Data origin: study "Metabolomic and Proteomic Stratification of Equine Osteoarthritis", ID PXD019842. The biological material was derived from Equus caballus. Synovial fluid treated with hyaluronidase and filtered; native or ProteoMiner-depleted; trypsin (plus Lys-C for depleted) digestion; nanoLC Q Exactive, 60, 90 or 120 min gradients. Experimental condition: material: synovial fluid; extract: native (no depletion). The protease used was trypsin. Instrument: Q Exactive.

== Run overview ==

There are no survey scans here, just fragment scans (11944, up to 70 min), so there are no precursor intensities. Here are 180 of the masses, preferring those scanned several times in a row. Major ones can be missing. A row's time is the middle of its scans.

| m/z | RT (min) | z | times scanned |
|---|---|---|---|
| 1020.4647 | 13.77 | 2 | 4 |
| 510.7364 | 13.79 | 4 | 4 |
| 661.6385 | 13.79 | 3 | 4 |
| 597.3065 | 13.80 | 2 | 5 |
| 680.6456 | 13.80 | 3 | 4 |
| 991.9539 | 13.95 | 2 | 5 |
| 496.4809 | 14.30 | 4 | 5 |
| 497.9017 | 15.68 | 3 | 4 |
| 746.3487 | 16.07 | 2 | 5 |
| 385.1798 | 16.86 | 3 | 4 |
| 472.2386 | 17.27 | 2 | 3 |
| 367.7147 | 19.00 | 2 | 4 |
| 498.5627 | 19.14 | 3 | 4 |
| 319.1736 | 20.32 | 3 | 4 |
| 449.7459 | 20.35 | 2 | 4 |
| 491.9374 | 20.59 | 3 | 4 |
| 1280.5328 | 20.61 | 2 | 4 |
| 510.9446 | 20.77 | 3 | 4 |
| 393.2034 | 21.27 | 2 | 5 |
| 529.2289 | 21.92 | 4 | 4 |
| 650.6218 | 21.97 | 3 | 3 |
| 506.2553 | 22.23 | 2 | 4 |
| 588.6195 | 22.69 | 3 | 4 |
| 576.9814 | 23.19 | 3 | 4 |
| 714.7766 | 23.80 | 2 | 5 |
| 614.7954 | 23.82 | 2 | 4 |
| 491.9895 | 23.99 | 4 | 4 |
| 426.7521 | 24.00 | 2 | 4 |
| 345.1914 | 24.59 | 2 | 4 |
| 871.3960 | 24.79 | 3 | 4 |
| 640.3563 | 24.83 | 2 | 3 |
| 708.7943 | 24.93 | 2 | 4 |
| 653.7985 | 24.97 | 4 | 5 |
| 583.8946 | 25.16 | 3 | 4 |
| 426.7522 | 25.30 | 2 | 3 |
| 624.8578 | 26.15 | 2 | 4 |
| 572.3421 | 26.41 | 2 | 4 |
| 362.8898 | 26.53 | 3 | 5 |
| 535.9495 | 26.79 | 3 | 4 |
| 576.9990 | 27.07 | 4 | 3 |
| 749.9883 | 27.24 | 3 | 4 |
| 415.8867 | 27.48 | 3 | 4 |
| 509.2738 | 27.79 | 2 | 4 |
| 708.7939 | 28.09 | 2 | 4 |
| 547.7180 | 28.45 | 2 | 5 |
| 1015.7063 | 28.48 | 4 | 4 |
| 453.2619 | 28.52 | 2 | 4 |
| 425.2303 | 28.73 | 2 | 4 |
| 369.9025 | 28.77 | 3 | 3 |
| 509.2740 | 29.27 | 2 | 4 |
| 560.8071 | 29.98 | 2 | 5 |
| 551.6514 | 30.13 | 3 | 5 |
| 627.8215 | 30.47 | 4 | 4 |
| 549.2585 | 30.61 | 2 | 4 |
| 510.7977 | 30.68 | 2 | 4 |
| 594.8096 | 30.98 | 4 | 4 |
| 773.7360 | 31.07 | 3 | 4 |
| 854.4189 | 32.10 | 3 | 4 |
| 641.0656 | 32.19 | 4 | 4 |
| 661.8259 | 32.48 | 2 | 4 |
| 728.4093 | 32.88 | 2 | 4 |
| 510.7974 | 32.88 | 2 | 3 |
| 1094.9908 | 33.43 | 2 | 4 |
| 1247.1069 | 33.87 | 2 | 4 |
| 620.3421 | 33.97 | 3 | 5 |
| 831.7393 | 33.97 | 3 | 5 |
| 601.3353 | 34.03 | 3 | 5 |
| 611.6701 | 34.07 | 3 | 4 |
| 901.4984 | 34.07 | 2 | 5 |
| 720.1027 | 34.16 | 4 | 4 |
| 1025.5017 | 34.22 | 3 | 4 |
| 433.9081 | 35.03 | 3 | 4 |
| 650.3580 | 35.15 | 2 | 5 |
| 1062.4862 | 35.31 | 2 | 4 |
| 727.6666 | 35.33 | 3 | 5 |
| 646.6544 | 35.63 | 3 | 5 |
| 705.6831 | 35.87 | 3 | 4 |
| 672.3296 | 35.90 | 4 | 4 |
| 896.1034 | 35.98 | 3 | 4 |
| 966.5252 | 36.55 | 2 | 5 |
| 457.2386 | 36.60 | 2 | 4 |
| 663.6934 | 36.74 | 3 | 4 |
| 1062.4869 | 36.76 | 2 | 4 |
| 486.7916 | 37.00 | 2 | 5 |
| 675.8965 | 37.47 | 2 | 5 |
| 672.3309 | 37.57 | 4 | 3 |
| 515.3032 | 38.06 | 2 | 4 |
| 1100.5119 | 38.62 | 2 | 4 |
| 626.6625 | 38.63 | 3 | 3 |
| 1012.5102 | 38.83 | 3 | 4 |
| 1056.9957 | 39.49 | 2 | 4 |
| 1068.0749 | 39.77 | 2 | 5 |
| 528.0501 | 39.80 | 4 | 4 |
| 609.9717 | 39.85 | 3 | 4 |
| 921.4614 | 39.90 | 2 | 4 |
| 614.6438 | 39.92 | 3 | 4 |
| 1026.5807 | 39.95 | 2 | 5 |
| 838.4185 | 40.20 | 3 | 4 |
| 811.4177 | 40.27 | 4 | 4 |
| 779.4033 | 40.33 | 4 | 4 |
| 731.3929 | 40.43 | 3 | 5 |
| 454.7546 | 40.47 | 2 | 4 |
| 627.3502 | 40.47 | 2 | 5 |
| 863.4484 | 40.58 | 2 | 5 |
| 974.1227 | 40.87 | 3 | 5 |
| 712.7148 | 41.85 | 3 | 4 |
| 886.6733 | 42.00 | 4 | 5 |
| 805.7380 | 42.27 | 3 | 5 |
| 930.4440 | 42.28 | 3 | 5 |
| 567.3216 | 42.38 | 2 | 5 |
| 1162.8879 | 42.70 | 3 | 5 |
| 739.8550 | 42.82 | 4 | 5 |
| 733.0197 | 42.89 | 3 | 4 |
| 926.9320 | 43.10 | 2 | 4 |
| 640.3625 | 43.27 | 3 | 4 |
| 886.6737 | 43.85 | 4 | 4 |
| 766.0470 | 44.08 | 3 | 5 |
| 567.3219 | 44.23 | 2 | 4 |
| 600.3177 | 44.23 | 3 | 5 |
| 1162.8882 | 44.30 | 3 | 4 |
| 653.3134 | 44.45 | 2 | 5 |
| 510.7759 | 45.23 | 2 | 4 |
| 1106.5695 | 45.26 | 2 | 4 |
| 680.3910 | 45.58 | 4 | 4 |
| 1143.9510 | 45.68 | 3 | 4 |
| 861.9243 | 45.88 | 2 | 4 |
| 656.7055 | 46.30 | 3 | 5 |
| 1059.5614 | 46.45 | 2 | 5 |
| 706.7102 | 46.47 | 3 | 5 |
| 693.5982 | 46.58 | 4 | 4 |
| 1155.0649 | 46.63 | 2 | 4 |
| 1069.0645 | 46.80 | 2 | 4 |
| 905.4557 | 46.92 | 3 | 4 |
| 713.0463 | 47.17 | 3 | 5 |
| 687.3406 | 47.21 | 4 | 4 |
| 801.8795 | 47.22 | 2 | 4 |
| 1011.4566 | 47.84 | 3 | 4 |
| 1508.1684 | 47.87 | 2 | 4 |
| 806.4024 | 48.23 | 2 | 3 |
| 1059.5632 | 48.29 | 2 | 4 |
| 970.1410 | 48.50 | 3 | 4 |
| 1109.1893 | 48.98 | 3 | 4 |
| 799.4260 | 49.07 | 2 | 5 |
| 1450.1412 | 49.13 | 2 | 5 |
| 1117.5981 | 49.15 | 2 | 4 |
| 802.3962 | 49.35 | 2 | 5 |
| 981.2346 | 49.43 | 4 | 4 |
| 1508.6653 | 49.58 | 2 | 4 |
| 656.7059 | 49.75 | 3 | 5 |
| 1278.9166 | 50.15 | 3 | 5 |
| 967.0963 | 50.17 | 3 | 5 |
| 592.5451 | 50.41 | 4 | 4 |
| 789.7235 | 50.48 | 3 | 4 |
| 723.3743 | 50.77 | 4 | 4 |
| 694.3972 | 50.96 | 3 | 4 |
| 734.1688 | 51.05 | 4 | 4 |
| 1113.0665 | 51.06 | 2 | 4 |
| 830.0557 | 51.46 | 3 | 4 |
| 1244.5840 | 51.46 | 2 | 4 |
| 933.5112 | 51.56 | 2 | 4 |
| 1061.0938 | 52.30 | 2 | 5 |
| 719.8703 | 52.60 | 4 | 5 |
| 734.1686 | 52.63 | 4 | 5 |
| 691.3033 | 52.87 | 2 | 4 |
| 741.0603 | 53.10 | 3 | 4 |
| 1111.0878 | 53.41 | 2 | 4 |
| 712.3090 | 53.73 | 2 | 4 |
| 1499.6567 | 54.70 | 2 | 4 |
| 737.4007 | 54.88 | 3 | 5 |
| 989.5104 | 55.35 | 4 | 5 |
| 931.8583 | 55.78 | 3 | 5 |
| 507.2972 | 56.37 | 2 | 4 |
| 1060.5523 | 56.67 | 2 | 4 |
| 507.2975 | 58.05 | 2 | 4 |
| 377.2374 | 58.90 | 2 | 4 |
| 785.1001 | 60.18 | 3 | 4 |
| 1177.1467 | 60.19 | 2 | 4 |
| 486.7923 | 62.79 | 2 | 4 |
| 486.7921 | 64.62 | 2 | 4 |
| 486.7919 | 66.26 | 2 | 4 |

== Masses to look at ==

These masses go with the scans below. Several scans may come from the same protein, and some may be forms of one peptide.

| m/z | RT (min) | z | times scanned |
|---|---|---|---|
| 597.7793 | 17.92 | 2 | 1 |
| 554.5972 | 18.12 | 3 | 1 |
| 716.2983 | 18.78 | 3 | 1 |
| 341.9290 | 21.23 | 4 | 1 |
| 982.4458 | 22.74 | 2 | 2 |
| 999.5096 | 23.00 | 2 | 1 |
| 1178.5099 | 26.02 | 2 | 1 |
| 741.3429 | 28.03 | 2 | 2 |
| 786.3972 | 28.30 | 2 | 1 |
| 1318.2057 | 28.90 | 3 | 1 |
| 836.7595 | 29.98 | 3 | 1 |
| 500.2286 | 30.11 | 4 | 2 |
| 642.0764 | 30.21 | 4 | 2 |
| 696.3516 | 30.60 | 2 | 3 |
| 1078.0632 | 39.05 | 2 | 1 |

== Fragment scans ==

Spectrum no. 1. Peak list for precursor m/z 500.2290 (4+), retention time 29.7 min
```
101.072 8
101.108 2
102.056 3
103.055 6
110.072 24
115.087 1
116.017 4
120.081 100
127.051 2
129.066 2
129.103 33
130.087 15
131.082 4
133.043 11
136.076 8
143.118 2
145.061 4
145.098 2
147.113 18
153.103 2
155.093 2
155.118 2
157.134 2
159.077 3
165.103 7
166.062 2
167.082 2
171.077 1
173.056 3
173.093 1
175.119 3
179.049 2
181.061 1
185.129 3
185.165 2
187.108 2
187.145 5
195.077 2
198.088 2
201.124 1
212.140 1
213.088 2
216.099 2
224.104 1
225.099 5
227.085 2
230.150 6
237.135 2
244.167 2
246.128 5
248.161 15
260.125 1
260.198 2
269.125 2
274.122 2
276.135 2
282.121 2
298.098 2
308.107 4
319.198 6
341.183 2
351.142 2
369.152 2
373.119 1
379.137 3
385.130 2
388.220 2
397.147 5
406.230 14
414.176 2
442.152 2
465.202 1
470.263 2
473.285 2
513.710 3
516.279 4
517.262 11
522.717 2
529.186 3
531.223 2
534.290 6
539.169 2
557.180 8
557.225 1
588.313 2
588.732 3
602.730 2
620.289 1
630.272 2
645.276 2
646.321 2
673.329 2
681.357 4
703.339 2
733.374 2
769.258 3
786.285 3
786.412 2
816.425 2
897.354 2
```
Candidate: N(+0.98)GSHC(+57.02)PDKFC(+57.02)LFQSATK [99%]
Ion assignments: immonium Q = 101.07 | immonium K = 101.11 | immonium H = 110.07 | immonium F = 120.08 | y1-H2O = 129.10 | y1-NH3 = 130.09 | SA-CO internal = 131.08 | immonium C(cam) = 133.04 | a2 = 145.06 | AT-CO internal = 145.10 | y1 = 147.11 | SA internal = 159.08 | b2 = 173.06 | AT internal = 173.09 | QS-H2O internal = 198.09 | PD internal = 213.09 | QS internal = 216.10 | SH internal = 225.10 | y2-H2O = 230.15 | C(+57.02)L-CO internal = 246.13 | y2 = 248.16 | SAT internal = 260.13 | C(+57.02)L internal = 274.12 | FQ internal = 276.14 | GSH internal = 282.12 | HC(+57.02) internal = 298.10 | FC(+57.02) internal = 308.11 | y3 = 319.20 | y6^2+ = 341.18 | a4 = 369.15 | C(+57.02)PD internal = 373.12 | b4-H2O = 379.14 | b7^2+ = 385.13 | y4-H2O = 388.22 | b4 = 397.15 | y4 = 406.23 | GSHC(+57.02) internal = 442.15 | b9-H2O^2+ = 513.71 | y5-H2O = 516.28 | y5-NH3 = 517.26 | b9^2+ = 522.72 | a5 = 529.19 | y5 = 534.29 | b5-H2O = 539.17 | b5 = 557.18 | b10^2+ = 602.73 | y6 = 681.36 | b7 = 769.26 | b8 = 897.35

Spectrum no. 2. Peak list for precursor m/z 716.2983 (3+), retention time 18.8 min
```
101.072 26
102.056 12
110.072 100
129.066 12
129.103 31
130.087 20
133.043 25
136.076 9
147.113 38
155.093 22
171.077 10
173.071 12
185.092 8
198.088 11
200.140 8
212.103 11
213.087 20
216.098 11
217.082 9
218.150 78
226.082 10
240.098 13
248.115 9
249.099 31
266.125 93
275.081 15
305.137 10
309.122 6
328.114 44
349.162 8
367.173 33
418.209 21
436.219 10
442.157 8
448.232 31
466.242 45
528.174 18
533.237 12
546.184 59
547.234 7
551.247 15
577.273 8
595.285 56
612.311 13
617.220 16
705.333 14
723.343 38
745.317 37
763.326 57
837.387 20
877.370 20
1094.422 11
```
Candidate: HQTVEQNTDGC(+57.02)NPDDW(+31.99)AK [90%]
Ion assignments: immonium Q = 101.07 | immonium E = 102.06 | immonium H = 110.07 | y1-H2O = 129.10 | y1-NH3 = 130.09 | immonium C(cam) = 133.04 | y1 = 147.11 | PD-CO internal = 185.09 | NT-H2O internal = 198.09 | y2-H2O = 200.14 | NP internal = 212.10 | PD internal = 213.09 | NT internal = 216.10 | TD internal = 217.08 | y2 = 218.15 | b2-H2O = 248.12 | b2-NH3 = 249.10 | b2 = 266.13 | C(+57.02)N internal = 275.08 | PDD internal = 328.11 | b3-H2O = 349.16 | b3 = 367.17 | y3-H2O = 418.21 | y3 = 436.22 | NPDD internal = 442.16 | b4-H2O = 448.23 | b4 = 466.24 | y4-H2O = 533.24 | PDDW(+31.99) internal = 546.18 | b10-NH3^2+ = 547.23 | y4 = 551.25 | b5-H2O = 577.27 | b5 = 595.29 | PDDW(+31.99)A internal = 617.22 | b6-H2O = 705.33 | b6 = 723.34 | y6-H2O = 745.32 | y6 = 763.33 | b7 = 837.39 | y7 = 877.37 | y9 = 1094.42

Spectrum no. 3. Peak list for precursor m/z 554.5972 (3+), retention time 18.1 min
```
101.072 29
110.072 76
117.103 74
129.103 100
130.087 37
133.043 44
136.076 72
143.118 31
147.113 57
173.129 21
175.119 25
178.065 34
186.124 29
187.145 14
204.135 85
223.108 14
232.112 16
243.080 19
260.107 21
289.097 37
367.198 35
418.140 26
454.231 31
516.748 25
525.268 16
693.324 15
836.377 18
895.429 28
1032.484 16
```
Candidate: VC(+57.02)QELHNQQASYGK [99%]
Ion assignments: immonium Q = 101.07 | immonium H = 110.07 | y1-H2O = 129.10 | y1-NH3 = 130.09 | immonium C(cam) = 133.04 | immonium Y = 136.08 | y1 = 147.11 | y2-H2O = 186.12 | y2 = 204.14 | a2 = 232.11 | b2 = 260.11 | C(+57.02)Q internal = 289.10 | y3 = 367.20 | C(+57.02)QE internal = 418.14 | y4 = 454.23 | y9^2+ = 516.75 | y5 = 525.27 | y12-NH3^2+ = 693.32 | y8 = 895.43 | y9 = 1032.48

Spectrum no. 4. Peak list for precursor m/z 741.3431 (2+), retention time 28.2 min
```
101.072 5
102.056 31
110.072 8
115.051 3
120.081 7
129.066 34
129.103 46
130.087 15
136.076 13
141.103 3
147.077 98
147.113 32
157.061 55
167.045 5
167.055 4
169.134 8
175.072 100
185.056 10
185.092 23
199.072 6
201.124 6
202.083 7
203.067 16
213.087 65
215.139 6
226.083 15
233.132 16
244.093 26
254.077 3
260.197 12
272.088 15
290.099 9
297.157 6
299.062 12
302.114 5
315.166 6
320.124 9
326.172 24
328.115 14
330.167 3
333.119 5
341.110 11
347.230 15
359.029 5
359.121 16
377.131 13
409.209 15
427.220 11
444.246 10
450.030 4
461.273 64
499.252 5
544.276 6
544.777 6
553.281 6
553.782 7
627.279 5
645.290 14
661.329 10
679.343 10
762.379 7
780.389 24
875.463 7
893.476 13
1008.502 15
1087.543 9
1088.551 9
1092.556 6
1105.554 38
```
Candidate: SSSDPDLTW(+31.99)NSLK [90%]
Ion assignments: y1-H2O = 129.10 | y1-NH3 = 130.09 | a2 = 147.08 | y1 = 147.11 | b2-H2O = 157.06 | b2 = 175.07 | SD-H2O internal = 185.06 | DP-CO internal = 185.09 | SL internal = 201.12 | NS internal = 202.08 | SD internal = 203.07 | DP internal = 213.09 | LT internal = 215.14 | b3-H2O = 244.09 | y2 = 260.20 | SSD-H2O internal = 272.09 | SSD internal = 290.10 | NSL-H2O internal = 297.16 | TW(+31.99)-H2O internal = 302.11 | NSL internal = 315.17 | TW(+31.99) internal = 320.12 | PDL internal = 326.17 | DPD internal = 328.12 | DLT internal = 330.17 | W(+31.99)N internal = 333.12 | y3 = 347.23 | b4-H2O = 359.12 | b4 = 377.13 | PDLT internal = 427.22 | y4-NH3 = 444.25 | y4 = 461.27 | y9-H2O^2+ = 544.28 | y9-H2O^2+ M+1 = 544.78 | y9^2+ = 553.28 | y9^2+ M+1 = 553.78 | PDLTW(+31.99) internal = 645.29 | y5-H2O = 661.33 | y5 = 679.34 | y6-H2O = 762.38 | y6 = 780.39 | y7-H2O = 875.46 | y7 = 893.48 | y8 = 1008.50 | y9-H2O = 1087.54 | y9-H2O M+1 = 1088.55 | y9 = 1105.55

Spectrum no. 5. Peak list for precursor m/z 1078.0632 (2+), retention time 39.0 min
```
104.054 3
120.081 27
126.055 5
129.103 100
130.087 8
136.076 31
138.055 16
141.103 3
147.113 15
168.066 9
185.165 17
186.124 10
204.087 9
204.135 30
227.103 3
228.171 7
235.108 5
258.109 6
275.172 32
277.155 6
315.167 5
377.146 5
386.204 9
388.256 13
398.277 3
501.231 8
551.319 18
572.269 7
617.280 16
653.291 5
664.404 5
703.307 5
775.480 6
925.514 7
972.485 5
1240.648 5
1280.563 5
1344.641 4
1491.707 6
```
Candidate: IVKGEADAMSLDGGFIYIAGK [99%]
Ion assignments: immonium M = 104.05 | immonium F = 120.08 | y1-H2O = 129.10 | y1-NH3 = 130.09 | immonium Y = 136.08 | y1 = 147.11 | a2 = 185.17 | y2-H2O = 186.12 | y2 = 204.14 | VK internal = 228.17 | GEA internal = 258.11 | y3 = 275.17 | IY internal = 277.16 | KGE internal = 315.17 | DGGF internal = 377.15 | KGEA internal = 386.20 | y4 = 388.26 | b4 = 398.28 | y5 = 551.32 | y6 = 664.40 | y9 = 925.51 | y12 = 1240.65 | b14 = 1344.64 | b15 = 1491.71

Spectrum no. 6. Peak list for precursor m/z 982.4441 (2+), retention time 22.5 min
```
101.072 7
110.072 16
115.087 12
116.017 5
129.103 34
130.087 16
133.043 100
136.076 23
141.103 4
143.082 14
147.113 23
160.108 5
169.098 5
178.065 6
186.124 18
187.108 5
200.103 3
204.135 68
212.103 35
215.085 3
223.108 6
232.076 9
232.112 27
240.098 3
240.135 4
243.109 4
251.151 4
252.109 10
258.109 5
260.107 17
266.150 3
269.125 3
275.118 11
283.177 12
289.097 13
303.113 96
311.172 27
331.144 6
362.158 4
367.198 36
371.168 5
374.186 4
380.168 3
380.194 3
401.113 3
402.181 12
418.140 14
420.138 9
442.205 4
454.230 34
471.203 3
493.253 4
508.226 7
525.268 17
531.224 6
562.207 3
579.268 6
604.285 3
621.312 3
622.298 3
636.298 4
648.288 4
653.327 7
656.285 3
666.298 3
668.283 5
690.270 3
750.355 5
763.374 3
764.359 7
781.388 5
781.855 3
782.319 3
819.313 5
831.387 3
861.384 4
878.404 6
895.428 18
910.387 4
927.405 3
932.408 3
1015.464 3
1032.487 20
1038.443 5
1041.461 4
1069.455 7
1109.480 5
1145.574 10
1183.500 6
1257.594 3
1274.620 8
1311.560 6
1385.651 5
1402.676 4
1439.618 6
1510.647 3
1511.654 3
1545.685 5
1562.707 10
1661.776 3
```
Compared with scan 3, this peptide measures about 302.10 Da heavier. Shared peaks include that scan's y1, y2, y3, y4, y5, y8 and y9. Shifted by that mass: that scan's b2 to 562.21 (b5 here).
Candidate: AAC(+57.02)VC(+57.02)QELHNQQASYGK [99%]
Ion assignments: immonium Q = 101.07 | immonium H = 110.07 | a2 = 115.09 | y1-H2O = 129.10 | y1-NH3 = 130.09 | immonium C(cam) = 133.04 | immonium Y = 136.08 | b2 = 143.08 | y1 = 147.11 | y2-H2O = 186.12 | y2-NH3 = 187.11 | QA internal = 200.10 | y2 = 204.14 | AC(+57.02) internal = 232.08 | C(+57.02)V-CO internal = 232.11 | QE-H2O internal = 240.10 | NQ internal = 243.11 | LH internal = 251.15 | HN internal = 252.11 | QE internal = 258.11 | C(+57.02)V internal = 260.11 | a3 = 275.12 | C(+57.02)Q internal = 289.10 | b3 = 303.11 | AC(+57.02)V internal = 331.14 | y3 = 367.20 | NQQ internal = 371.17 | a4 = 374.19 | HNQ internal = 380.17 | ELH internal = 380.19 | b4 = 402.18 | C(+57.02)QE internal = 418.14 | C(+57.02)VC(+57.02) internal = 420.14 | NQQA internal = 442.21 | y4 = 454.23 | LHNQ internal = 493.25 | HNQQ internal = 508.23 | y5 = 525.27 | C(+57.02)QEL internal = 531.22 | b5 = 562.21 | y6-NH3 = 636.30 | y6 = 653.33 | b11^2+ = 656.29 | b6 = 690.27 | y7-H2O = 763.37 | y7-NH3 = 764.36 | y7 = 781.39 | y13^2+ = 781.86 | b7 = 819.31 | y14^2+ = 831.39 | y8-NH3 = 878.40 | y8 = 895.43 | y9-NH3 = 1015.46 | y9 = 1032.49 | a9 = 1041.46 | b9 = 1069.46 | y10 = 1145.57 | b10 = 1183.50 | y11-NH3 = 1257.59 | y11 = 1274.62 | b11 = 1311.56 | y12-NH3 = 1385.65 | y12 = 1402.68 | b12 = 1439.62 | b13 = 1510.65 | b13 M+1 = 1511.65 | y13-NH3 = 1545.69 | y13 = 1562.71 | y14 = 1661.78

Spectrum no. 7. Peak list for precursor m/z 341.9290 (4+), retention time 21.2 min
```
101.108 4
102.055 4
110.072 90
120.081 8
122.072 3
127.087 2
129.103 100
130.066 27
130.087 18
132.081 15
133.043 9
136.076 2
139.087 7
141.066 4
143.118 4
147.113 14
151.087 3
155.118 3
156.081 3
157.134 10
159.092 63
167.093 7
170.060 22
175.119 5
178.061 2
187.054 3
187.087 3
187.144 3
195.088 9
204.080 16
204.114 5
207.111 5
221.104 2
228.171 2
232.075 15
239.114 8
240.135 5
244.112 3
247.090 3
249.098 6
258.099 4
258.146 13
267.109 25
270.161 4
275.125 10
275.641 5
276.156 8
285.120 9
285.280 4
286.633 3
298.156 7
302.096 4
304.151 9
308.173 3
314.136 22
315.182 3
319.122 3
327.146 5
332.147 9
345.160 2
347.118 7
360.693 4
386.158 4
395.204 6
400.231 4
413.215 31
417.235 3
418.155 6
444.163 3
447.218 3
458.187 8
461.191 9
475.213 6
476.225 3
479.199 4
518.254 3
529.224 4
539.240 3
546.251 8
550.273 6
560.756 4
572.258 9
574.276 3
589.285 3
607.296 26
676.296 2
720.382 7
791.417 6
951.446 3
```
Candidate: VKWC(+57.02)AIGHHEK [99%]
Ion assignments: immonium K = 101.11 | immonium E = 102.06 | immonium H = 110.07 | y1-H2O = 129.10 | y1-NH3 = 130.09 | immonium C(cam) = 133.04 | y1 = 147.11 | immonium W = 159.09 | GH-CO internal = 167.09 | GH internal = 195.09 | C(+57.02)A-CO internal = 204.08 | y3^2+ = 207.11 | b2 = 228.17 | C(+57.02)A internal = 232.08 | HE-CO internal = 239.11 | HE-H2O internal = 249.10 | y2-H2O = 258.15 | HE internal = 267.11 | HH internal = 275.13 | y4^2+ = 275.64 | y2 = 276.16 | y5^2+ = 304.15 | IGH internal = 308.17 | KW internal = 315.18 | WC(+57.02)-CO internal = 319.12 | GHH internal = 332.15 | C(+57.02)AI internal = 345.16 | WC(+57.02) internal = 347.12 | y6^2+ = 360.69 | y3-H2O = 395.20 | y3 = 413.22 | WC(+57.02)A internal = 418.16 | GHHE internal = 461.19 | KWC(+57.02) internal = 475.21 | y8^2+ = 476.23 | KWC(+57.02)A internal = 546.25 | y4 = 550.27 | y9-NH3^2+ = 560.76 | b4 = 574.28 | y5-H2O = 589.29 | y5 = 607.30 | y6 = 720.38 | y7 = 791.42 | y8 = 951.45

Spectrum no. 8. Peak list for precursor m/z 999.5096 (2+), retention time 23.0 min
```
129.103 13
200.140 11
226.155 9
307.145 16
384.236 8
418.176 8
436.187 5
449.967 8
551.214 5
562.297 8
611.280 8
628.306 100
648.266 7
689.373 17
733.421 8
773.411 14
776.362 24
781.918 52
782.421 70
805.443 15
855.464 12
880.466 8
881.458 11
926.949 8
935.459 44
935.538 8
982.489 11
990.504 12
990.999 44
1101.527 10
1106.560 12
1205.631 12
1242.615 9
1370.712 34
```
Candidate: NLREDIRPEVPKDEC(+57.02)K [99%]
Ion assignments: y1-H2O = 129.10 | a2 = 200.14 | PK internal = 226.16 | y2 = 307.15 | b3 = 384.24 | y3-H2O = 418.18 | y3 = 436.19 | y4 = 551.21 | b9^2+ = 562.30 | b5-NH3 = 611.28 | b5 = 628.31 | b13-NH3^2+ = 773.41 | y6 = 776.36 | b13^2+ = 781.92 | b13^2+ M+1 = 782.42 | b7-NH3 = 880.47 | precursor-H2O^2+ = 990.50 | precursor-NH3^2+ = 991.00 | y9 = 1101.53 | b9-NH3 = 1106.56 | b10-NH3 = 1205.63 | y11 = 1370.71

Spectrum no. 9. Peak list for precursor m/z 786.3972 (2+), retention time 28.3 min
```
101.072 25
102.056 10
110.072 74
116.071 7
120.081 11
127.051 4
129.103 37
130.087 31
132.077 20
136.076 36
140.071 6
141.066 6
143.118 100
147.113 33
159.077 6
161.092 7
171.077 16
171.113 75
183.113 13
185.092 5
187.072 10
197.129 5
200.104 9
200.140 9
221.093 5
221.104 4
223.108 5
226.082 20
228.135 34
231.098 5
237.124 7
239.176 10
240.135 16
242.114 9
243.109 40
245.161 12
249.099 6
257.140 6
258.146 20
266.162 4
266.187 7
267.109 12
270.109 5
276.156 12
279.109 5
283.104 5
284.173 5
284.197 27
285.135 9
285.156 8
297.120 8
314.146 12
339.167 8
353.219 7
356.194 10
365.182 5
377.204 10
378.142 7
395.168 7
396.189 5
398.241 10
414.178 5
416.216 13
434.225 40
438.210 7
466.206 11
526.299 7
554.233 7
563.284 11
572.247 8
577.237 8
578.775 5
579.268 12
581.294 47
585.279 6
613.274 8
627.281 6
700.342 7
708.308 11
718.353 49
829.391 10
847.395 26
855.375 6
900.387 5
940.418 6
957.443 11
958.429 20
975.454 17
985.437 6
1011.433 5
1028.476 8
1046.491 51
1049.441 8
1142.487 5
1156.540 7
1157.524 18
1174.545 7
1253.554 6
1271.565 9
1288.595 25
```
Candidate: GLLNQAQEHFGTEK [99%]
Ion assignments: immonium Q = 101.07 | immonium E = 102.06 | immonium H = 110.07 | immonium F = 120.08 | y1-H2O = 129.10 | y1-NH3 = 130.09 | GT-H2O internal = 141.07 | a2 = 143.12 | y1 = 147.11 | GT internal = 159.08 | b2 = 171.11 | QA internal = 200.10 | LN-CO internal = 200.14 | LN internal = 228.14 | TE internal = 231.10 | NQ internal = 243.11 | EH-H2O internal = 249.10 | HF-CO internal = 257.14 | y2-H2O = 258.15 | b3-H2O = 266.19 | EH internal = 267.11 | y2 = 276.16 | b3 = 284.20 | HF internal = 285.14 | NQA internal = 314.15 | LNQ internal = 356.19 | y3 = 377.20 | QEH internal = 395.17 | b4 = 398.24 | EHF internal = 414.18 | y4-H2O = 416.22 | y4 = 434.23 | AQEH internal = 466.21 | b5 = 526.30 | y5-H2O = 563.28 | y10-H2O^2+ = 578.78 | y10-NH3^2+ = 579.27 | y5 = 581.29 | y6-H2O = 700.34 | y6 = 718.35 | y7-H2O = 829.39 | y7 = 847.40 | y8-H2O = 957.44 | y8-NH3 = 958.43 | y8 = 975.45 | y9-H2O = 1028.48 | y9 = 1046.49 | y10-H2O = 1156.54 | y10-NH3 = 1157.52 | y10 = 1174.55 | y11-NH3 = 1271.57 | y11 = 1288.60

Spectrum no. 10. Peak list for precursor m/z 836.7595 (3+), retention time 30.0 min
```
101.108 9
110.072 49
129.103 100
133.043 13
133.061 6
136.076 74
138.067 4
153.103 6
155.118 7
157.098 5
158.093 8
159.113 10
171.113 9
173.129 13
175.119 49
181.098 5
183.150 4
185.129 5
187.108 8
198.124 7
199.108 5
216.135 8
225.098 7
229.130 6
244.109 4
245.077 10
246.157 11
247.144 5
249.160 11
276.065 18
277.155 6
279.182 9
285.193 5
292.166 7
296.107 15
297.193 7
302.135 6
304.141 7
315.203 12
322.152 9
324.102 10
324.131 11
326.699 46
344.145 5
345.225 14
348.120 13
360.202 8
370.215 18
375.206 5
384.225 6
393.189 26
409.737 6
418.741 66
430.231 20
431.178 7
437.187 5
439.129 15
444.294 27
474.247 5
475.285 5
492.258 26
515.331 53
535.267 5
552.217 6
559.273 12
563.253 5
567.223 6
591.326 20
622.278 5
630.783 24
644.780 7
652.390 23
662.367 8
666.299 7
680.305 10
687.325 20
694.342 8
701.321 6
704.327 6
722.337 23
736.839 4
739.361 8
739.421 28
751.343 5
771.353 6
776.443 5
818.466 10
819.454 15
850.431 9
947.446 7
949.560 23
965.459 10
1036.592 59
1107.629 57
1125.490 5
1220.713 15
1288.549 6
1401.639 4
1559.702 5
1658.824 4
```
Candidate: KSVDEYKDC(+57.02)YLASIPSHAVVAR [99%]
Ion assignments: a1 = 101.11 | immonium H = 110.07 | immonium C(cam) = 133.04 | immonium Y = 136.08 | y1-NH3 = 158.09 | SV-CO internal = 159.11 | AV internal = 171.11 | y1 = 175.12 | LA internal = 185.13 | SV internal = 187.11 | b2-H2O = 198.12 | b2-NH3 = 199.11 | b2 = 216.14 | SH internal = 225.10 | y2-NH3 = 229.13 | DE internal = 245.08 | y2 = 246.16 | YL-CO internal = 249.16 | DC(+57.02) internal = 276.07 | YL internal = 277.16 | YK internal = 292.17 | C(+57.02)Y-CO internal = 296.11 | b3-H2O = 297.19 | SVD internal = 302.14 | PSH-H2O internal = 304.14 | b3 = 315.20 | PSH internal = 322.15 | C(+57.02)Y internal = 324.10 | y6^2+ = 326.70 | VDE internal = 344.15 | y3 = 345.23 | y7^2+ = 370.22 | PSHA internal = 393.19 | y8-H2O^2+ = 409.74 | y8^2+ = 418.74 | b4 = 430.23 | SVDE internal = 431.18 | C(+57.02)YL internal = 437.19 | DC(+57.02)Y internal = 439.13 | y4 = 444.29 | y9^2+ = 475.29 | PSHAV internal = 492.26 | y5 = 515.33 | DC(+57.02)YL internal = 552.22 | b5 = 559.27 | b9^2+ = 563.25 | YKDC(+57.02) internal = 567.22 | PSHAVV internal = 591.33 | b10^2+ = 644.78 | y6 = 652.39 | a6 = 694.34 | b11^2+ = 701.32 | b6-H2O = 704.33 | b6 = 722.34 | b12^2+ = 736.84 | y7 = 739.42 | b13-H2O^2+ = 771.35 | y8-H2O = 818.47 | y8-NH3 = 819.45 | b7 = 850.43 | b8-H2O = 947.45 | y9 = 949.56 | b8 = 965.46 | y10 = 1036.59 | y11 = 1107.63 | b9 = 1125.49 | y12 = 1220.71 | b10 = 1288.55 | b11 = 1401.64 | b13 = 1559.70 | y15 = 1658.82

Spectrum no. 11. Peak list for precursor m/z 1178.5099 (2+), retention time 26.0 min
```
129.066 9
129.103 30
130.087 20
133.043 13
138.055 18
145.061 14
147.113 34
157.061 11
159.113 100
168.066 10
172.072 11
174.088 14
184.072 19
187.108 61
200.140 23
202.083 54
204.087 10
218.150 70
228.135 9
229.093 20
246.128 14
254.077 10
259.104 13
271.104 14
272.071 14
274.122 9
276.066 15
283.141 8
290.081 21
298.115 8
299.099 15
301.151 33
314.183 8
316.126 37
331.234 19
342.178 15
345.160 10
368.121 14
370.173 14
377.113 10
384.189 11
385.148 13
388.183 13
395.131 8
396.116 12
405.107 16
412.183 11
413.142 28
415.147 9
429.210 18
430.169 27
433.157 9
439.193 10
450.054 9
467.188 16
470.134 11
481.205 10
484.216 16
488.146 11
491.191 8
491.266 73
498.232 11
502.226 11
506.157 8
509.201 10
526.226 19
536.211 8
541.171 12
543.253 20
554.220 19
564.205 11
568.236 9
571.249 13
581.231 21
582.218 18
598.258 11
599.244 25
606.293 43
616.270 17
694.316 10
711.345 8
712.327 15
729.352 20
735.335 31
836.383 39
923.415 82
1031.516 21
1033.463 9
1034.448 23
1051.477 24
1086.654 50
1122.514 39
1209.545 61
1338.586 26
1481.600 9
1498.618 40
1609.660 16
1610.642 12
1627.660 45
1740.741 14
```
Candidate: SVNSGGNIEC(+57.02)ESAQSTEDC(+57.02)IAK [99%]
Ion assignments: y1-H2O = 129.10 | y1-NH3 = 130.09 | immonium C(cam) = 133.04 | SG internal = 145.06 | y1 = 147.11 | a2 = 159.11 | GN internal = 172.07 | NS-CO internal = 174.09 | NS-H2O internal = 184.07 | b2 = 187.11 | y2-H2O = 200.14 | NS internal = 202.08 | y2 = 218.15 | NI internal = 228.14 | GGN internal = 229.09 | C(+57.02)I-CO internal = 246.13 | NSG internal = 259.10 | EC(+57.02)-H2O internal = 272.07 | C(+57.02)I internal = 274.12 | DC(+57.02) internal = 276.07 | b3-H2O = 283.14 | EC(+57.02) internal = 290.08 | b3 = 301.15 | NSGG internal = 316.13 | y3 = 331.23 | GGNI internal = 342.18 | C(+57.02)IA internal = 345.16 | b4-H2O = 370.17 | C(+57.02)ES internal = 377.11 | b4 = 388.18 | EDC(+57.02) internal = 405.11 | STED internal = 433.16 | b6-H2O = 484.22 | y4 = 491.27 | b6 = 502.23 | EC(+57.02)ES internal = 506.16 | b7-H2O = 598.26 | b7-NH3 = 599.24 | y5 = 606.29 | b7 = 616.27 | b8-H2O = 711.35 | b8-NH3 = 712.33 | b8 = 729.35 | y6 = 735.34 | y7 = 836.38 | y8 = 923.42 | y9-H2O = 1033.46 | y9-NH3 = 1034.45 | y9 = 1051.48 | y10 = 1122.51 | y11 = 1209.55 | y12 = 1338.59 | y13-NH3 = 1481.60 | y13 = 1498.62 | y14-H2O = 1609.66 | y14-NH3 = 1610.64 | y14 = 1627.66 | y15 = 1740.74

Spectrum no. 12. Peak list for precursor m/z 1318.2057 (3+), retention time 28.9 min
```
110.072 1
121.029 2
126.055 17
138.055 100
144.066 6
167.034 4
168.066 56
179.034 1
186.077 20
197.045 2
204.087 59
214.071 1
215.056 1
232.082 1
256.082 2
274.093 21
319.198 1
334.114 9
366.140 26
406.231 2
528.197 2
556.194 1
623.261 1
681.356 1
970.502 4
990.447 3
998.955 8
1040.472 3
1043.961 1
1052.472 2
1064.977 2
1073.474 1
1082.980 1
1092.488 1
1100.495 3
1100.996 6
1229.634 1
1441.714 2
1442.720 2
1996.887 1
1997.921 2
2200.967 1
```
Candidate: NGSHC(+57.02)PDKFC(+57.02)LFQSATK, glycosylated (about 1956 Da of glycan, composition uncertain) [90%]
Ion assignments: immonium H = 110.07 | HexNAc fragment = 138.06 | HexNAc fragment = 144.07 | HexNAc-2H2O = 168.07 | HexNAc-H2O = 186.08 | HexNAc = 204.09 | y3 = 319.20 | HexHexNAc = 366.14 | y4 = 406.23 | Hex2HexNAc = 528.20 | b5 = 556.19 | y6 = 681.36 | Y0^2+ = 998.96 | Y1^2+ = 1100.50 | Y1^2+ M+1 = 1101.00 | y10 = 1229.63 | y12 = 1441.71 | y12 M+1 = 1442.72 | Y0 = 1996.89

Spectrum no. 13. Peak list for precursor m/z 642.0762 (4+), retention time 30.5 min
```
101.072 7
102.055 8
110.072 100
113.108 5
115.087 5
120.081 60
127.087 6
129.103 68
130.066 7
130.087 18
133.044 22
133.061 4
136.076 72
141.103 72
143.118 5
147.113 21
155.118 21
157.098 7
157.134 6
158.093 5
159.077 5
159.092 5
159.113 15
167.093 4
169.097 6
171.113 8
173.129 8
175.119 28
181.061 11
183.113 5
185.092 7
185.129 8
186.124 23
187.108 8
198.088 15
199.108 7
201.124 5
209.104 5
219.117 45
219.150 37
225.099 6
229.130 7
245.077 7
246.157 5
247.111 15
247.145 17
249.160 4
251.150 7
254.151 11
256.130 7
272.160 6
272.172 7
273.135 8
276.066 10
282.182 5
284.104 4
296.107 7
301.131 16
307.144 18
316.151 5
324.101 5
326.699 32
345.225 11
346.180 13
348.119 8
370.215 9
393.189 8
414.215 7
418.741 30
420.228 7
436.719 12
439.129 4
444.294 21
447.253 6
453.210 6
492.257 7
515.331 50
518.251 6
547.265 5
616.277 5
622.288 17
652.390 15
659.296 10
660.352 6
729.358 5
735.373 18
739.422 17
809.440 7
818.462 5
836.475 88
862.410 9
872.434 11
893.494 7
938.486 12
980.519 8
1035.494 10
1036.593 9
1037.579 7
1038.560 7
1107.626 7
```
Candidate: (+57.02)-KSVDEYKDC(+57.02)YLASIPSHAVVAR [40%]; K(+57.02)SVDEYKDC(+57.02)YLASIPSHAVVAR [15%]; KSVDEYK(+57.02)DC(+57.02)YLASIPSHAVVAR [10%]; KSVDE(+57.02)YKDC(+57.02)YLASIPSHAVVAR [5%]; anything else [30%]
These differ only in where the modification sits.
Ion assignments (top candidate): immonium E = 102.06 | immonium H = 110.07 | immonium C(cam) = 133.04 | immonium Y = 136.08 | y1-NH3 = 158.09 | y1 = 175.12 | b1 = 186.12 | y2-NH3 = 229.13 | y2 = 246.16 | y7^3+ = 247.15 | LAS-H2O internal = 254.15 | b2-NH3 = 256.13 | LAS internal = 272.16 | y6^2+ = 326.70 | y3 = 345.23 | y7^2+ = 370.22 | PSHA internal = 393.19 | y8^2+ = 418.74 | DC(+57.02)Y internal = 439.13 | y4 = 444.29 | PSHAV internal = 492.26 | y5 = 515.33 | y6 = 652.39 | y7 = 739.42 | y8-H2O = 818.46 | y8 = 836.48 | y10 = 1036.59 | y11 = 1107.63

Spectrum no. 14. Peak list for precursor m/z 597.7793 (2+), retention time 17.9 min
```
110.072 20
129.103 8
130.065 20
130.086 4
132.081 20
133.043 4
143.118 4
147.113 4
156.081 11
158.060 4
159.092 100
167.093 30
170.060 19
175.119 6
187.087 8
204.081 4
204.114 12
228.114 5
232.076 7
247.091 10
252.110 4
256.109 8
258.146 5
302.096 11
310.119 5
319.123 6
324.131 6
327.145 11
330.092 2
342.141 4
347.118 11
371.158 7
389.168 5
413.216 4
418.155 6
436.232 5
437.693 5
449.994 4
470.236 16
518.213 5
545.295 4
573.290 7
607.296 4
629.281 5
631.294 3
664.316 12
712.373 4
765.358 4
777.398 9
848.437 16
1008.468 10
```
Candidate: WC(+57.02)AIGHH(+57.02)EK [45%]; WC(+57.02)AIGH(+57.02)HEK [30%]; anything else [25%]
These differ only in where the modification sits.
Ion assignments (top candidate): immonium H = 110.07 | y1-H2O = 129.10 | y1-NH3 = 130.09 | immonium C(cam) = 133.04 | y1 = 147.11 | immonium W = 159.09 | C(+57.02)A-CO internal = 204.08 | C(+57.02)A internal = 232.08 | y2-H2O = 258.15 | a2 = 319.12 | H(+57.02)E internal = 324.13 | b2 = 347.12 | GHH(+57.02) internal = 389.17 | b3 = 418.16 | y3 = 470.24 | GHH(+57.02)E internal = 518.21 | y4 = 607.30 | y5 = 664.32 | y6 = 777.40 | y7 = 848.44 | y8 = 1008.47

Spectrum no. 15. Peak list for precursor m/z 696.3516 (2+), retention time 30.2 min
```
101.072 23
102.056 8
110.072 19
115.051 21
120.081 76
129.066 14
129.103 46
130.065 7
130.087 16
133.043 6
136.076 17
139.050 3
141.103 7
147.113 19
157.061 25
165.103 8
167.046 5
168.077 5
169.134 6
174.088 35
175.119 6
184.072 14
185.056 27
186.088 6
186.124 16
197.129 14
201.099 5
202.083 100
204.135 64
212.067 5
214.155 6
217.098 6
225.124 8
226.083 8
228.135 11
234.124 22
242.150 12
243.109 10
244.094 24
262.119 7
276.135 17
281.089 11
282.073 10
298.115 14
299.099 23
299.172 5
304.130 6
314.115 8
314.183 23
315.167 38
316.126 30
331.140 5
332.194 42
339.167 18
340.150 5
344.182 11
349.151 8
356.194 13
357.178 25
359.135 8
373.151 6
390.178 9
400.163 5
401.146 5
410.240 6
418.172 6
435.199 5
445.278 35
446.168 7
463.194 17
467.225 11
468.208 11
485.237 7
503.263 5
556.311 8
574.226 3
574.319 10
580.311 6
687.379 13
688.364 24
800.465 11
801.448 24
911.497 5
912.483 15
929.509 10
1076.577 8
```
Candidate: NSNFQLNQ(+0.98)LQGK [70%]; NSNFQLN(+0.98)QLQGK [25%]
These differ only in where the modification sits.
Ion assignments (top candidate): immonium Q = 101.07 | immonium F = 120.08 | y1-H2O = 129.10 | y1-NH3 = 130.09 | y1 = 147.11 | a2 = 174.09 | b2-H2O = 184.07 | b2-NH3 = 185.06 | QG internal = 186.09 | y2-H2O = 186.12 | b2 = 202.08 | y2 = 204.14 | QL-CO internal = 214.16 | LN internal = 228.14 | NF-CO internal = 234.12 | QL internal = 242.15 | NQ(+0.98) internal = 244.09 | NF internal = 262.12 | FQ internal = 276.14 | b3-H2O = 298.12 | b3-NH3 = 299.10 | LQG internal = 299.17 | y3-H2O = 314.18 | y3-NH3 = 315.17 | b3 = 316.13 | SNF-H2O internal = 331.14 | y3 = 332.19 | SNF internal = 349.15 | QLN internal = 356.19 | LNQ(+0.98) internal = 357.18 | NFQ internal = 390.18 | a4 = 435.20 | y4 = 445.28 | b4-NH3 = 446.17 | b4 = 463.19 | QLNQ(+0.98) internal = 485.24 | NFQL internal = 503.26 | b5-NH3 = 574.23 | y5 = 574.32 | y6 = 688.36 | y7 = 801.45 | y8-NH3 = 912.48 | y8 = 929.51 | y9 = 1076.58

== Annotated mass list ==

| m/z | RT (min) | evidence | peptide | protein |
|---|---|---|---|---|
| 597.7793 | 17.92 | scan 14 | WC(+57.02)AIGHH(+57.02)EK (only a guess) | TF, if the peptide is right |
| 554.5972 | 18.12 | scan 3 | VC(+57.02)QELHNQQASYGK | TF |
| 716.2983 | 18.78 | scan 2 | HQTVEQNTDGC(+57.02)NPDDW(+31.99)AK | a variant or close relative of TF |
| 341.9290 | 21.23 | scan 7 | VKWC(+57.02)AIGHHEK | TF |
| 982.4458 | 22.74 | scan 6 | AAC(+57.02)VC(+57.02)QELHNQQASYGK | TF |
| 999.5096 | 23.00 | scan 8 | NLREDIRPEVPKDEC(+57.02)K | TF |
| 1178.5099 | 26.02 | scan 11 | SVNSGGNIEC(+57.02)ESAQSTEDC(+57.02)IAK | TF |
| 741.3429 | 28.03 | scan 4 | SSSDPDLTW(+31.99)NSLK | TF |
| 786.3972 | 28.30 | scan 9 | GLLNQAQEHFGTEK | TF |
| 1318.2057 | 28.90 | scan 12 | NGSHC(+57.02)PDKFC(+57.02)LFQSATK with an N-glycan of about 1956 Da, composition not settled | TF |
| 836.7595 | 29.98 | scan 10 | KSVDEYKDC(+57.02)YLASIPSHAVVAR | TF |
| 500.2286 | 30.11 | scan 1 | N(+0.98)GSHC(+57.02)PDKFC(+57.02)LFQSATK | TF |
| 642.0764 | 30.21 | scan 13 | (+57.02)-KSVDEYKDC(+57.02)YLASIPSHAVVAR (only a guess) | TF, if the peptide is right |
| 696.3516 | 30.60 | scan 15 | NSNFQLNQ(+0.98)LQGK (site uncertain) | TF |
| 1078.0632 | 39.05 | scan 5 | IVKGEADAMSLDGGFIYIAGK | TF |

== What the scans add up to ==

- Scans 1, 2, 3, 4, 5, 6, 7, 8, 9, 10, 11, 12 and 15: 12 peptides of Serotransferrin (TF, P27425) or of its close relatives. Scans 13 and 14 may belong here too.